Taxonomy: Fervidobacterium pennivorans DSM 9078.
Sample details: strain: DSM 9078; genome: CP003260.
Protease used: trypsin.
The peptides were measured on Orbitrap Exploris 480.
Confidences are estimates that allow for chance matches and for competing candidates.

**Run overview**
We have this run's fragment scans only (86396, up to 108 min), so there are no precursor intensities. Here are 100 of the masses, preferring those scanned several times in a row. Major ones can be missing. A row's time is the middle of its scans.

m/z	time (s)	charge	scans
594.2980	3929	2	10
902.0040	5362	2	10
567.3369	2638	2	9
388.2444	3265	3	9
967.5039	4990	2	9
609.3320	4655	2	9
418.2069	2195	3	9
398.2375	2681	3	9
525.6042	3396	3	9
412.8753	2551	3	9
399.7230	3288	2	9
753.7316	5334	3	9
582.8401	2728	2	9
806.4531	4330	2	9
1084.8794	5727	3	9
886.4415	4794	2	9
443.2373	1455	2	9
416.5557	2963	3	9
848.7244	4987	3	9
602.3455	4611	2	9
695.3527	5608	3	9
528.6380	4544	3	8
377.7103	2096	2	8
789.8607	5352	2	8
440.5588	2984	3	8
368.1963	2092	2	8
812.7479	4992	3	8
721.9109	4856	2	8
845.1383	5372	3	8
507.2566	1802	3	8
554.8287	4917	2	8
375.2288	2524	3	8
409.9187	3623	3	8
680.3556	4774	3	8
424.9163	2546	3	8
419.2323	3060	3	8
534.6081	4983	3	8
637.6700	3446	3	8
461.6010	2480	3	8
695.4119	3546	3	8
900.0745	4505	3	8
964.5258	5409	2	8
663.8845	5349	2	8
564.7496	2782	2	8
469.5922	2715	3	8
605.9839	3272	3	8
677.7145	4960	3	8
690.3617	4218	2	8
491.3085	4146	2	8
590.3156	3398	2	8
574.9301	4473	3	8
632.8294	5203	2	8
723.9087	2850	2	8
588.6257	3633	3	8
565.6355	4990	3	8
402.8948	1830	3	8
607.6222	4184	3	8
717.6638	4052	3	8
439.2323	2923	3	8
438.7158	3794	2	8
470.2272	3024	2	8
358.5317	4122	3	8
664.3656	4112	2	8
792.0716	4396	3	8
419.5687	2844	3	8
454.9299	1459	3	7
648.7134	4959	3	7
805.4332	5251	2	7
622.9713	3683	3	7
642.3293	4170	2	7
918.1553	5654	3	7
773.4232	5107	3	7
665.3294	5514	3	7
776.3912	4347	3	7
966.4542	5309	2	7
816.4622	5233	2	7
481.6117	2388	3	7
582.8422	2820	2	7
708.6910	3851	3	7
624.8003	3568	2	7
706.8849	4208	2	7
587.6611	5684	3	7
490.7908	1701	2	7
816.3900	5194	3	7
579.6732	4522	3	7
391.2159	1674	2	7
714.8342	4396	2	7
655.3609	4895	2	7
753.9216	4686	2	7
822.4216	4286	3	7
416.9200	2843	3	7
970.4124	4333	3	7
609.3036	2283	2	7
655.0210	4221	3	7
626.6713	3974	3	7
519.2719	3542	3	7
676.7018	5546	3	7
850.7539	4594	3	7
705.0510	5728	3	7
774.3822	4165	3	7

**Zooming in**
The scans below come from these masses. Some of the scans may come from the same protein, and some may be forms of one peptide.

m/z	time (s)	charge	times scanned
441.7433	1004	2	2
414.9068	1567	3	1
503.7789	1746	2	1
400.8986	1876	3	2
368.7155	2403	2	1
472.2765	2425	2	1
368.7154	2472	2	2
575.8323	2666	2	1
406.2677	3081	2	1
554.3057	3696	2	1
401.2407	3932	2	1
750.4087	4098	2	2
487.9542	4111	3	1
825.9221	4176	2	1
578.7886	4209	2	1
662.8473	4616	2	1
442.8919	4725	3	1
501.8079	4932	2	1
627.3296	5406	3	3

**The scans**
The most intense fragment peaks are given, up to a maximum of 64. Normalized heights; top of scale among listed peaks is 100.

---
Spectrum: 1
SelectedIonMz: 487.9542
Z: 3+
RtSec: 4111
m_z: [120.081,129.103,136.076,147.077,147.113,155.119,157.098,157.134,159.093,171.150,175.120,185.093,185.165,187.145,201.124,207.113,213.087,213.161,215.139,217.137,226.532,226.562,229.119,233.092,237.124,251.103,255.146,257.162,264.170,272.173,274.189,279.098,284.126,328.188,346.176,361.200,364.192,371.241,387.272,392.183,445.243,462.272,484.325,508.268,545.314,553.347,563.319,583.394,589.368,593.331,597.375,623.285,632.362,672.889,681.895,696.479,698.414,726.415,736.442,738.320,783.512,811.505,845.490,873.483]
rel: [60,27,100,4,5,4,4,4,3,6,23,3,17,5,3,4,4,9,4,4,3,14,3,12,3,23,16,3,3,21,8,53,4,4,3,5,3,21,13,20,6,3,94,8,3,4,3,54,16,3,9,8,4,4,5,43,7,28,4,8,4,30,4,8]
Sequences that fit:
- VVRIEEFTTLVR: confident
Marked peaks:
immonium F	120.081
b6	726.415
y1	175.120
y5	589.368
y3	387.272
b5	597.375
b7	873.483
y2	274.189
a2	171.150
y11^2	681.895
y6	736.442
y10^2	632.362
a7	845.490
y11-H2O^2	672.889
y2-NH3	257.162
y9-H2O^2	545.314
Probable co-eluting peptide: YDLVLVPR (2+), giving y2 272.173, b2 279.098, y3 371.241, b3 392.183, y4 484.325, y5 583.394, y6 696.479, y7 811.505

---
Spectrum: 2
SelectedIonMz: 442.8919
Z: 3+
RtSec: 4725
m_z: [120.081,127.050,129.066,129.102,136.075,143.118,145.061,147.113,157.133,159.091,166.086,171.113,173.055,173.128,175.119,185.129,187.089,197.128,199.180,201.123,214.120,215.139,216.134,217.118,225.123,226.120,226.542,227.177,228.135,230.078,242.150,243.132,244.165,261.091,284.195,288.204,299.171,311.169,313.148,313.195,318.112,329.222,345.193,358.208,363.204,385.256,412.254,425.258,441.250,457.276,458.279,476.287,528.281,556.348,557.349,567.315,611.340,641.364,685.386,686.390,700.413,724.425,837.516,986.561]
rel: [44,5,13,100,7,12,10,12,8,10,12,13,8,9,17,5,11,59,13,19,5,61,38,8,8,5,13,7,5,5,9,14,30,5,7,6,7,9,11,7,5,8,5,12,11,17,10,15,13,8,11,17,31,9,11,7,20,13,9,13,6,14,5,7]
Sequences that fit:
- DGGMEIIWHLR: possible
Marked peaks:
y4	611.340
y1	175.119
y3	425.258
y5	724.425
immonium W	159.091
a2	145.061
b2	173.055
y2	288.204
y6	837.516
b3	230.078

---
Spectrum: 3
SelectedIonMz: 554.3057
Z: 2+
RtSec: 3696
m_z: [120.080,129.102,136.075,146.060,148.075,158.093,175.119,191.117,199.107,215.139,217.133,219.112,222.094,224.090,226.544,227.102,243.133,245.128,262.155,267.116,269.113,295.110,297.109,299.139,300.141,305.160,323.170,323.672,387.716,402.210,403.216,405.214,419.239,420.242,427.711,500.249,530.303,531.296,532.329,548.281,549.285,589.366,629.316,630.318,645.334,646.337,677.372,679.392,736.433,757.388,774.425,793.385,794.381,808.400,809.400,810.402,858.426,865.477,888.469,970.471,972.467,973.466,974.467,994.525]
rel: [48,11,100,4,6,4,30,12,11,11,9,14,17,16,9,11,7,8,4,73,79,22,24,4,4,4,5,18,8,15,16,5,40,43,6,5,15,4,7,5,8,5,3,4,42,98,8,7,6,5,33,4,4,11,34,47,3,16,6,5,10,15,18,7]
Compared with scan 1, the neutral mass is about 354.24 Da lighter. The peaks in common include that scan's y1, y5 and y6. Moved by the same mass: scan 1's b5 to 243.133 (b2 here).
Sequences that fit:
- IEEFTTLVR: probable
Marked peaks:
immonium F	120.080
y1	175.119
y7	865.477
a2	215.139
b2	243.133
y8	994.525
y6	736.433
y5	589.366
y1-NH3	158.093

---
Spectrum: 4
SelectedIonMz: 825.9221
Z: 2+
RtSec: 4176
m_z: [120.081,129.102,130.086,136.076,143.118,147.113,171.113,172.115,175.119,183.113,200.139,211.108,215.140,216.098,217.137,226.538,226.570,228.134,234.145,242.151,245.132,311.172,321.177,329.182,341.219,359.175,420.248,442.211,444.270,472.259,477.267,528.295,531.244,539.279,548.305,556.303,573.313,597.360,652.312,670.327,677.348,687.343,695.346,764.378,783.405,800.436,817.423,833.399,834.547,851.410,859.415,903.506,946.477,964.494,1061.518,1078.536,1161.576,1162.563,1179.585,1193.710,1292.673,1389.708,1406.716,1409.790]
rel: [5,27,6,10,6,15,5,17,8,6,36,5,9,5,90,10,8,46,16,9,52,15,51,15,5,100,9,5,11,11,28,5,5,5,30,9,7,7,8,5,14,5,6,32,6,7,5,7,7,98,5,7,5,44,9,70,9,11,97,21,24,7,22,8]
Sequences that fit:
- MLNLTNLSSEAGVSSK: confident
Marked peaks:
b3	359.175
y9	851.410
y12	1179.585
a2	217.137
y11	1078.536
b2	245.132
y3	321.177
internal-LN	228.134
y10	964.494
internal-LN-CO	200.139
y8	764.378
y6	548.305
y5	477.267
y1-H2O	129.102
y13	1292.673
y14	1406.716
y2	234.145
internal-NLT	329.182
internal-NLT-H2O	311.172
y1	147.113
y7	677.348
b4	472.259
y12-NH3	1162.563
y11-NH3	1061.518
internal-LT	215.140
y4	420.248
y12-H2O	1161.576
y9-H2O	833.399
b5	573.313
b7	800.436
y14-NH3^2	695.346
y1-NH3	130.086
b7-NH3	783.405
internal-TN	216.098
internal-LNL	341.219
y10-H2O	946.477
b6	687.343
b6-NH3	670.327

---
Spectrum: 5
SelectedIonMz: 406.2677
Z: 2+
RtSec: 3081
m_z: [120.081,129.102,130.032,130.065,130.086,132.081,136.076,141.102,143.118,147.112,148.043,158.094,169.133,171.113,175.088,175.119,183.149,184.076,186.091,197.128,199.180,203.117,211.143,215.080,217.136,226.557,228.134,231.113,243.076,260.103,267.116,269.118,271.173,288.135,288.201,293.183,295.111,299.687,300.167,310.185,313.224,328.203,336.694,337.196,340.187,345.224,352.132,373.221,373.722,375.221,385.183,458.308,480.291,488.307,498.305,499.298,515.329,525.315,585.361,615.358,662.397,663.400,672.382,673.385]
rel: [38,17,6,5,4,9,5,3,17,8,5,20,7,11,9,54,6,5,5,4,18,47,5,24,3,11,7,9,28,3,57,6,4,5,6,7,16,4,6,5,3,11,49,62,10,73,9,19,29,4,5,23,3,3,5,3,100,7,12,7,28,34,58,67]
Sequences that fit:
- IIPIEVK: likely
- LIPIEVK: unlikely
Marked peaks under the best match:
a2	199.180
y1-H2O	129.102
y5	585.361
y1	147.112
y5^2	293.183
y1-NH3	130.086
y3	375.221
y4	488.307
Probable co-eluting peptide: M(ox)FGIGIR (2+), giving y1 175.119, y2 288.201, b2 295.111, y3 345.224, b3 352.132, y4 458.308, y5 515.329, y6 662.397

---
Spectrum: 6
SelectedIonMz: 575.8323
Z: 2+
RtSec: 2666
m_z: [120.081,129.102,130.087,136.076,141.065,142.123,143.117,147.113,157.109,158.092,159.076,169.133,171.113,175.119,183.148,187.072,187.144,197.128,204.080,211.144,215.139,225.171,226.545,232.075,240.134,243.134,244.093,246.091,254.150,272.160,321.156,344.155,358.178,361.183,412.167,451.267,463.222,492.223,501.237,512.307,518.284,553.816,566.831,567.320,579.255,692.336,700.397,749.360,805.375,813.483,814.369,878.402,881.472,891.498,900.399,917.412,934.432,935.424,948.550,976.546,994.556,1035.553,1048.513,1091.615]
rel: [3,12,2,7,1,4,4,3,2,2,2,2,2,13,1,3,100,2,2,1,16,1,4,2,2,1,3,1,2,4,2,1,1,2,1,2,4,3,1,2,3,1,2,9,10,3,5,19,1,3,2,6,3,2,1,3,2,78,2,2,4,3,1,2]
Sequences that fit:
- RLTISEIYR: probable
Marked peaks:
y1	175.119
p-NH3^2	567.320
immonium Y	136.076
b6	700.397
y8	994.556
b7	813.483
y7	881.472
b8	976.546
y1-NH3	158.092
y2-NH3	321.156
a8	948.550
y1-H2O	157.109
y3	451.267
p-H2O^2	566.831
Probable co-eluting peptide: TIGEGLSMGER (2+), giving b2 215.139, b3 272.160, y3 361.183, y4 492.223, y5 579.255, y6 692.336, y7 749.360, y8 878.402, y9 935.424, y10 1048.513

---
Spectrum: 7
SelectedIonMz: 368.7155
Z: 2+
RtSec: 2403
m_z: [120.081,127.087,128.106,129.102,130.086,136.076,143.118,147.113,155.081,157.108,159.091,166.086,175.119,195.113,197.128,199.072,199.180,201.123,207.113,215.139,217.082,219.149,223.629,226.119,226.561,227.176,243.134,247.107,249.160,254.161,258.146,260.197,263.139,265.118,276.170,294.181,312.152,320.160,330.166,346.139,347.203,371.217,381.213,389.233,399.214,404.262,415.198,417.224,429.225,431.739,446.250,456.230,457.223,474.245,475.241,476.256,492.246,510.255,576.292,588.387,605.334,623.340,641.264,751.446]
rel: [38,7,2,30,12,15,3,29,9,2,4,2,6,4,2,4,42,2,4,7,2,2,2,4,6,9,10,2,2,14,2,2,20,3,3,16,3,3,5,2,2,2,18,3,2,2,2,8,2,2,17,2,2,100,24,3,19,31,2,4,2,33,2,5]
Sequences that fit: unidentified

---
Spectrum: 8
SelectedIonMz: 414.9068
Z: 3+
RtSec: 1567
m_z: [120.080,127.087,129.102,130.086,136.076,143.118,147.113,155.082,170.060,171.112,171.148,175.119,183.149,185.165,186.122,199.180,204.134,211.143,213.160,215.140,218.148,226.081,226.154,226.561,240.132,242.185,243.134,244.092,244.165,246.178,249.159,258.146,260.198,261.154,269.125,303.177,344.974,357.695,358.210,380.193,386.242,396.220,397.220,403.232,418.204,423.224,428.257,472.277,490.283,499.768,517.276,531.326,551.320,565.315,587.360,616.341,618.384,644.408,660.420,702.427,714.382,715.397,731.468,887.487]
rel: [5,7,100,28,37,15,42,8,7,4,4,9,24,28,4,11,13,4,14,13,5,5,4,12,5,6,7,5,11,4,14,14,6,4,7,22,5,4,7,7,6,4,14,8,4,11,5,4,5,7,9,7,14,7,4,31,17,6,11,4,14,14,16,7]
Sequences that fit:
- ILENELKAQGK: confident
Marked peaks:
y1-H2O	129.102
y1	147.113
y1-NH3	130.086
y2	204.134
a2	199.180
y4	403.232
y5	531.326
y10^2	565.315
y9-H2O^2	499.768
y8	887.487
y6	644.408
y2-H2O	186.122

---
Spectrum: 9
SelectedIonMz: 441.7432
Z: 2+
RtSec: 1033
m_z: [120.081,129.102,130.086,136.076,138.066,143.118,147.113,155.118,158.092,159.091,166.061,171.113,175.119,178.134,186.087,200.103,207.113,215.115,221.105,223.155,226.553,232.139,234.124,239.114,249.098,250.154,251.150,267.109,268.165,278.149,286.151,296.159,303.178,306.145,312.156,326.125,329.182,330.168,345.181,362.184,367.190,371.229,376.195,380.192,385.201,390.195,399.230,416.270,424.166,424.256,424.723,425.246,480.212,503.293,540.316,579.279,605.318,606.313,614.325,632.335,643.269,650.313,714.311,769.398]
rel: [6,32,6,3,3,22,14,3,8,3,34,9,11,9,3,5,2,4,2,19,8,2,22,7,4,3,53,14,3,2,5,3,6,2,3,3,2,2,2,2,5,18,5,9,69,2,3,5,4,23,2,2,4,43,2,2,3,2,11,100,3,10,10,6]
Sequences that fit:
- LHESLAGR: confident
Marked peaks:
y6	632.335
y7^2	385.201
b2	251.150
y5	503.293
a2	223.155
internal-HE	267.109
y6-H2O	614.325
y1	175.119
b3	380.192
y1-NH3	158.092
internal-HE-CO	239.114
y7	769.398
y3	303.178
y3-NH3	286.151
y7-H2O^2	376.195
y2-NH3	215.115
internal-HE-H2O	249.098
internal-ESL-H2O	312.156
y2	232.139
internal-SLAG	329.182
internal-ESL	330.168
b3-H2O	362.184

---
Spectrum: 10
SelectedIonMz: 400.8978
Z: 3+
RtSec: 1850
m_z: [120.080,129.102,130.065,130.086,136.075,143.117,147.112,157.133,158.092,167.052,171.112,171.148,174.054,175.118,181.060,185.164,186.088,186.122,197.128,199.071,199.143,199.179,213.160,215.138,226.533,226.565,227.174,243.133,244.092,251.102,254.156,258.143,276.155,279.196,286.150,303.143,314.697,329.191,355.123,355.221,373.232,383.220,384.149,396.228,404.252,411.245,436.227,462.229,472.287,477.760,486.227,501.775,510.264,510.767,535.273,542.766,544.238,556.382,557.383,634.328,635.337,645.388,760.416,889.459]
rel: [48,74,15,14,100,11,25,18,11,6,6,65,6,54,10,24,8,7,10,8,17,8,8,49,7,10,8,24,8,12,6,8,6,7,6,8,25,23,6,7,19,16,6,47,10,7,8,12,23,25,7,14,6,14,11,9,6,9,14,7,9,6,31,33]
Sequences that fit:
- VVLEDQLKEK: confident
Marked peaks:
y1-H2O	129.102
a2	171.148
y7	889.459
y6	760.416
y1	147.112
b2	199.143
y8^2	501.775
y1-NH3	130.086
y3	404.252
y7-H2O^2	436.227
y2-H2O	258.143
y2	276.155
y5	645.388

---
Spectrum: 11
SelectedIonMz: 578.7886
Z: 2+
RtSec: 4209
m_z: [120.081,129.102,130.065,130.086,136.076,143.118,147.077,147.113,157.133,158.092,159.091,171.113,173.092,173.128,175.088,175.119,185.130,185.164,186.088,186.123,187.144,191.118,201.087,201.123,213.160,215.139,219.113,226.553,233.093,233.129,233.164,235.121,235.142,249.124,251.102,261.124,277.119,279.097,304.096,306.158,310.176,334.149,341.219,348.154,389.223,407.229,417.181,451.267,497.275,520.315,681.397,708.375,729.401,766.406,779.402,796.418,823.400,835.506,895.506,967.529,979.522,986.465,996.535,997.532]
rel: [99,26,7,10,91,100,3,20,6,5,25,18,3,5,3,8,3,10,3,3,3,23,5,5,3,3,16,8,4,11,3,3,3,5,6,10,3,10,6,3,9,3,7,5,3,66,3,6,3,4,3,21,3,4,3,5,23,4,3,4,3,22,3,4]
Sequences that fit:
- GIYDMGLPYK: confident
Marked peaks:
a2	143.118
immonium Y	136.076
y3	407.229
y1-H2O	129.102
y7	823.400
y8	986.465
y6	708.375
y1	147.113
b2	171.113
internal-PY-CO	233.129
internal-PY	261.124
internal-YD	279.097
y1-NH3	130.086
y2	310.176
internal-YD-CO	251.102
internal-DMG	304.096
y4	520.315
internal-DMGL	417.181

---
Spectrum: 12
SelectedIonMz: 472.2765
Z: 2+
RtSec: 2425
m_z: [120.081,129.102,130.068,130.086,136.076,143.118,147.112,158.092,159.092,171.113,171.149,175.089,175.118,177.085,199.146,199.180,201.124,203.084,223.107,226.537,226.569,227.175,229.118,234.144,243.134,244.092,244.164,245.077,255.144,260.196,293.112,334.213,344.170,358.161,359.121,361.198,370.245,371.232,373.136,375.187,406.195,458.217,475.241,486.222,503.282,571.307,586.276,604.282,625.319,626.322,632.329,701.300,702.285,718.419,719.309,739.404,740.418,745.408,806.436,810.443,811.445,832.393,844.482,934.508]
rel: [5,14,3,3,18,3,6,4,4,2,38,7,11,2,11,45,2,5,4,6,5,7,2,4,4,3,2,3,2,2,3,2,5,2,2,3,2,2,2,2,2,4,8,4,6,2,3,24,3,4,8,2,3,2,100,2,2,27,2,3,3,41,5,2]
Compared with scan 10, the neutral mass is about 257.13 Da lighter. Shared peaks include scan 10's b2 and y1. Moved by the same mass: scan 10's y6 to 503.282 (y4 here), y7 to 632.329 (y5 here).
Sequences that fit:
- VVLEDQLK: confident
Marked peaks:
a2	171.149
y6	745.408
y1-H2O	129.102
b2	199.146
y5	632.329
y4	503.282
y1	147.112
y7	844.482
internal-LEDQ	486.222
y1-NH3	130.086
internal-LED	358.161
y3-NH3	371.232
y2	260.196
y3-H2O	370.245
internal-EDQ	373.136
Probable co-eluting peptide: IIDENWR (2+), giving y1 175.118, b2 227.175, y2 361.198, y3 475.241, y4 604.282, y5 719.309, y6 832.393

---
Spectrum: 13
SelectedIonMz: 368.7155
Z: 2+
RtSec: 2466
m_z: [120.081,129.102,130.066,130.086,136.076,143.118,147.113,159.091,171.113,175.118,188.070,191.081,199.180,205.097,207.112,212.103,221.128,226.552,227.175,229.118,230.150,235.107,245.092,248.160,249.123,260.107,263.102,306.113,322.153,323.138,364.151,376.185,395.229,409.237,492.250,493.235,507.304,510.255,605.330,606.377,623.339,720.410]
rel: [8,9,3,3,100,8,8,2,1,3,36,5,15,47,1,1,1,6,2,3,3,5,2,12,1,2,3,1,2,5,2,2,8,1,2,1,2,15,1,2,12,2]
Sequences that fit: none found

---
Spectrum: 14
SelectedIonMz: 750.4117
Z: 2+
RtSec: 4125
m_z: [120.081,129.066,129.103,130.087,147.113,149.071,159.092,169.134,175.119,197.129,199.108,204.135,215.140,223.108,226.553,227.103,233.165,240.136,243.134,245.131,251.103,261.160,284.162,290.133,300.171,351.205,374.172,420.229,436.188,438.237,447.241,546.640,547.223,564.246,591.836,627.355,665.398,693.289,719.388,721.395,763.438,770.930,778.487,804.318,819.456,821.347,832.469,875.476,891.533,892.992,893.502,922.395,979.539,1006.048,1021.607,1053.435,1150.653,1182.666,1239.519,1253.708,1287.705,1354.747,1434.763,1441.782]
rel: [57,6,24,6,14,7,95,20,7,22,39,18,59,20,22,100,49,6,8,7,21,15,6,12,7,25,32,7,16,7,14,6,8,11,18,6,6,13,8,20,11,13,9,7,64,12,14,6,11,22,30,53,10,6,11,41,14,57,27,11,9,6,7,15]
Sequences that fit:
- SYVEKDITYLLR: probable
Marked peaks:
y7	893.502
b2	251.103
a2	223.108
y9	1150.653
y8	1021.607
y6	778.487
y1	175.119
y5	665.398
Probable co-eluting peptide: FLWMTQEQC(cam)EK (2+), giving y1 147.113, b2 261.160, y3 436.188, b3 447.241, y4 564.246, y5 693.289, y6 821.347, y7 922.395, y8 1053.435, y9 1239.519

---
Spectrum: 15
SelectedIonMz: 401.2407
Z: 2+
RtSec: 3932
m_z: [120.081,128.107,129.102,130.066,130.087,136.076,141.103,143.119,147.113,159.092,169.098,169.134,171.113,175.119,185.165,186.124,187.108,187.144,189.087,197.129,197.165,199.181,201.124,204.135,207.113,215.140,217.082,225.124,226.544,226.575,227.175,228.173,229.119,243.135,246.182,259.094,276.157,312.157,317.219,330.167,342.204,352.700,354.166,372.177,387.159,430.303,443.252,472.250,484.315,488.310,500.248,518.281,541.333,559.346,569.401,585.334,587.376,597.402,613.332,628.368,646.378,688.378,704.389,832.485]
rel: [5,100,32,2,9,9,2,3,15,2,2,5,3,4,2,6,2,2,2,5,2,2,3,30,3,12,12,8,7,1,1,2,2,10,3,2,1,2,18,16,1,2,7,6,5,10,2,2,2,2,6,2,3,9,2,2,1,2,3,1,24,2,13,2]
Sequences that fit:
- IELEIGK: possible
- IEELIGK: unlikely
Marked peaks under the best match:
y1-H2O	129.102
y2	204.135
y3	317.219
y1	147.113
a2	215.140
b2	243.135
y5	559.346
y1-NH3	130.087
b2-H2O	225.124
internal-ELE-H2O	354.166
internal-ELE	372.177
y2-H2O	186.124
y5-H2O	541.333
y2-NH3	187.108

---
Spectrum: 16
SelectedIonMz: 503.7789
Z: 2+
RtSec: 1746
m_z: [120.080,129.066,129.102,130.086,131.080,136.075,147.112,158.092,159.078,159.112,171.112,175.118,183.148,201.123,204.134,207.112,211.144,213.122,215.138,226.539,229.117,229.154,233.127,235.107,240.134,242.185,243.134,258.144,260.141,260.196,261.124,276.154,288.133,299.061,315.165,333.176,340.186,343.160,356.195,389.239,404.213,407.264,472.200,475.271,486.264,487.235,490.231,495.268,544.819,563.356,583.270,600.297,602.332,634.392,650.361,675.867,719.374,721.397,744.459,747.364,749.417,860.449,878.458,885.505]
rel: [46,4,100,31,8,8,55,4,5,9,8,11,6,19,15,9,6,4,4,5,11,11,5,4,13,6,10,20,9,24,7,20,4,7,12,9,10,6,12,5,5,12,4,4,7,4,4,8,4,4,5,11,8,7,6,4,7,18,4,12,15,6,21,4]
Sequences that fit:
- KEDAGVFLK: probable
Marked peaks:
y1-H2O	129.102
y1	147.112
immonium F	120.080
y1-NH3	130.086
y2	260.196
y8	878.458
b2	258.144
y7	749.417
b2-H2O	240.134
y3	407.264
b7	747.364
b6	600.297
p-NH3^2	495.268
y6	634.392
a7	719.374
y2-H2O	242.185
b8	860.449
internal-DAGV	343.160
b6-NH3	583.270
y5	563.356

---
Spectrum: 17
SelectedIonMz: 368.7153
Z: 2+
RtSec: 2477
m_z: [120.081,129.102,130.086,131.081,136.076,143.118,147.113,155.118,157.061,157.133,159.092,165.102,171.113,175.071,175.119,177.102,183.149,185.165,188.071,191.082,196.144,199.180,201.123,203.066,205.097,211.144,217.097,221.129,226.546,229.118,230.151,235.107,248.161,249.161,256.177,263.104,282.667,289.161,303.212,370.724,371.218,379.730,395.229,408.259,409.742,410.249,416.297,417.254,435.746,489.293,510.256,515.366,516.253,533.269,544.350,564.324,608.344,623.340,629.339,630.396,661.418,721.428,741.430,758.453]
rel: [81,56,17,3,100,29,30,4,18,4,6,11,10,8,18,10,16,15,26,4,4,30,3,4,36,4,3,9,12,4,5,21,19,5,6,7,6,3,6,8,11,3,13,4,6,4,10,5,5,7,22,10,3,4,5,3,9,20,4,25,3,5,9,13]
Sequences that fit:
- LISGLFS: possible
Marked peaks:
immonium F	120.081
a2	199.180
y5	510.256
y2-H2O	235.107
y6	623.340

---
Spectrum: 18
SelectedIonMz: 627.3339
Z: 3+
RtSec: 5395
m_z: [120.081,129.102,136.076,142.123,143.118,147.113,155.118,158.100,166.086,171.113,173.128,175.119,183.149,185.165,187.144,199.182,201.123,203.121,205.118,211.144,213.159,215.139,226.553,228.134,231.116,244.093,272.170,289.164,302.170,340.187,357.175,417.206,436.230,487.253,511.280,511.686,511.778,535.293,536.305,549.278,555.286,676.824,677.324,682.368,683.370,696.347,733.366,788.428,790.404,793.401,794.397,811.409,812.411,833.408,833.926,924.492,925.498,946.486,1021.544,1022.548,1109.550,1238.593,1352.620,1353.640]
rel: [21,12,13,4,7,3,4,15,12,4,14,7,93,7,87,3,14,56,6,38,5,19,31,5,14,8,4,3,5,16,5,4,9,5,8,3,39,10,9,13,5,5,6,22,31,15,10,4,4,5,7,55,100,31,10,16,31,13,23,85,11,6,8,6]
Sequences that fit:
- TLSLLNEYLHFGGYPR: probable
Marked peaks:
a2	187.144
y7	833.408
immonium F	120.081
b2	215.139
y6	696.347
y5	549.278
y8	946.486
immonium Y	136.076
y9	1109.550
y12^2	733.366
y11	1352.620
y1	175.119
y11^2 M+1	677.324
y10	1238.593
y11^2	676.824
y9^2	555.286
internal-LNE	357.175
b3	302.170
y7^2	417.206
y2	272.170

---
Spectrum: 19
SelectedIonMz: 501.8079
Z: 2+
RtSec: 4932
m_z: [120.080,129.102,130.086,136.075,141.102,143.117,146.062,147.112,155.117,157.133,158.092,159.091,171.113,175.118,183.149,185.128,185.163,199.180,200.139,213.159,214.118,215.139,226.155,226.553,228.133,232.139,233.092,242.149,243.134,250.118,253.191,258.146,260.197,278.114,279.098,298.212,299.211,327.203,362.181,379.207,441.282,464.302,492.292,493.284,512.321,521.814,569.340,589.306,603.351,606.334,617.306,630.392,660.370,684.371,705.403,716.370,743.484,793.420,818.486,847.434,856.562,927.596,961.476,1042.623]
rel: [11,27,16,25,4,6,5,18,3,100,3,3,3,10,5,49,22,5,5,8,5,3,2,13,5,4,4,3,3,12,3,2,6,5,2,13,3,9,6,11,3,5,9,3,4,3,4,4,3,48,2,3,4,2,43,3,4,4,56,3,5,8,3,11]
Sequences that fit:
- AILVNIFGR: confident
Marked peaks:
a2	157.133
y7	818.486
b2	185.128
y5	606.334
y6	705.403
internal-LV-CO	185.163
b3	298.212
y3	379.207
immonium F	120.080
y1	175.118
internal-LVN	327.203
y4	492.292
internal-LV	213.159
y3-NH3	362.181
internal-NI	228.133
internal-VN	214.118
internal-NI-CO	200.139
y2	232.139
y5-NH3	589.306
y1-NH3	158.092

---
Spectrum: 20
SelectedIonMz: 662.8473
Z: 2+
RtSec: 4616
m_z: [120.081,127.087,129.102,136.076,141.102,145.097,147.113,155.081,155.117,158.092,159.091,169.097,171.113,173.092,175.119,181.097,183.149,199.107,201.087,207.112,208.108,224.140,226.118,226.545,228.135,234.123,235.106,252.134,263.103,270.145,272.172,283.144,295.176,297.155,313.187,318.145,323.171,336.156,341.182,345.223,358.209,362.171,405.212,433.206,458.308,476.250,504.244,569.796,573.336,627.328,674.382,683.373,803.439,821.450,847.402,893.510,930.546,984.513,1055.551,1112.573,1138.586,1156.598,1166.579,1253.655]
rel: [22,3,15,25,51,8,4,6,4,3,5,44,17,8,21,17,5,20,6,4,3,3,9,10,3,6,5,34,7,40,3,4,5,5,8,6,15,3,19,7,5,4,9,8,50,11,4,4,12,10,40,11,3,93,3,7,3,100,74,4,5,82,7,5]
Sequences that fit:
- APTAYFTDLGLR: confident
Marked peaks:
y8	984.513
y7	821.450
y10	1156.598
y9	1055.551
a2	141.102
y4	458.308
b2	169.097
b3	270.145
y6	674.382
b3-H2O	252.134
immonium Y	136.076
immonium F	120.081
y1	175.119
internal-PT	199.107
b4	341.182
internal-LG	171.113
internal-PT-H2O	181.097
b4-H2O	323.171
y5	573.336
a5	476.250
y11^2	627.328
internal-PTAY	433.206
internal-TA	173.092
internal-TA-CO	145.097
a4	313.187
y3	345.223
internal-TA-H2O	155.081
internal-TAY-H2O	318.145
y10-H2O	1138.586
internal-AY	235.106
y11	1253.655
b5	504.244
y10-H2O^2	569.796
internal-AY-CO	207.112
internal-TAY	336.156
y1-NH3	158.092
y7-H2O	803.439

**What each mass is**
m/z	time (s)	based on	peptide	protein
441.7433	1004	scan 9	LHESLAGR	ATPase (AAA+ superfamily) (H9UBF9)
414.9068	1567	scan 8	ILENELKAQGK	ATPase (AAA+ superfamily) (H9UBF9)
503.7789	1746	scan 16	KEDAGVFLK	ATPase (AAA+ superfamily) (H9UBF9)
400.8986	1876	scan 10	VVLEDQLKEK	ATPase (AAA+ superfamily) (H9UBF9)
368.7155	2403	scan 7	unassigned	-
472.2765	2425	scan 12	VVLEDQLK	ATPase (AAA+ superfamily) (H9UBF9)
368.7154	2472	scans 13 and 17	LISGLFS (only a guess)	ATPase (AAA+ superfamily) (H9UBF9), if the peptide is right
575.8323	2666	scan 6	RLTISEIYR	ATPase (AAA+ superfamily) (H9UBF9)
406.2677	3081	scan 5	IIPIEVK (I or L uncertain)	ATPase (AAA+ superfamily) (H9UBF9)
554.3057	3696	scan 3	IEEFTTLVR	ATPase (AAA+ superfamily) (H9UBF9)
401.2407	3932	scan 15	IELEIGK (uncertain)	ATPase (AAA+ superfamily) (H9UBF9), if the peptide is right
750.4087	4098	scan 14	SYVEKDITYLLR	ATPase (AAA+ superfamily) (H9UBF9)
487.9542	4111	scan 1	VVRIEEFTTLVR	ATPase (AAA+ superfamily) (H9UBF9)
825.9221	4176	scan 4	MLNLTNLSSEAGVSSK	ATPase (AAA+ superfamily) (H9UBF9)
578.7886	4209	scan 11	GIYDMGLPYK	ATPase (AAA+ superfamily) (H9UBF9)
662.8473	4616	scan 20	APTAYFTDLGLR	ATPase (AAA+ superfamily) (H9UBF9)
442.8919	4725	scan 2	DGGMEIIWHLR (only a guess)	-
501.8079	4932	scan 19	AILVNIFGR	ATPase (AAA+ superfamily) (H9UBF9)
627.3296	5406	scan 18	TLSLLNEYLHFGGYPR	ATPase (AAA+ superfamily) (H9UBF9)

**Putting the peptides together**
- Scans 1, 3, 4, 5, 6, 8, 9, 10, 11, 12, 14, 16, 18, 19 and 20: 15 peptides of ATPase (AAA+ superfamily) (Ferpe_0732, H9UBF9). These scans cover residues 38-48, 92-110, 125-132, 170-228, 237-252, 284-295, 352-358 and 383-391 of its 418 residues. Scans 15 and 17 may belong here too.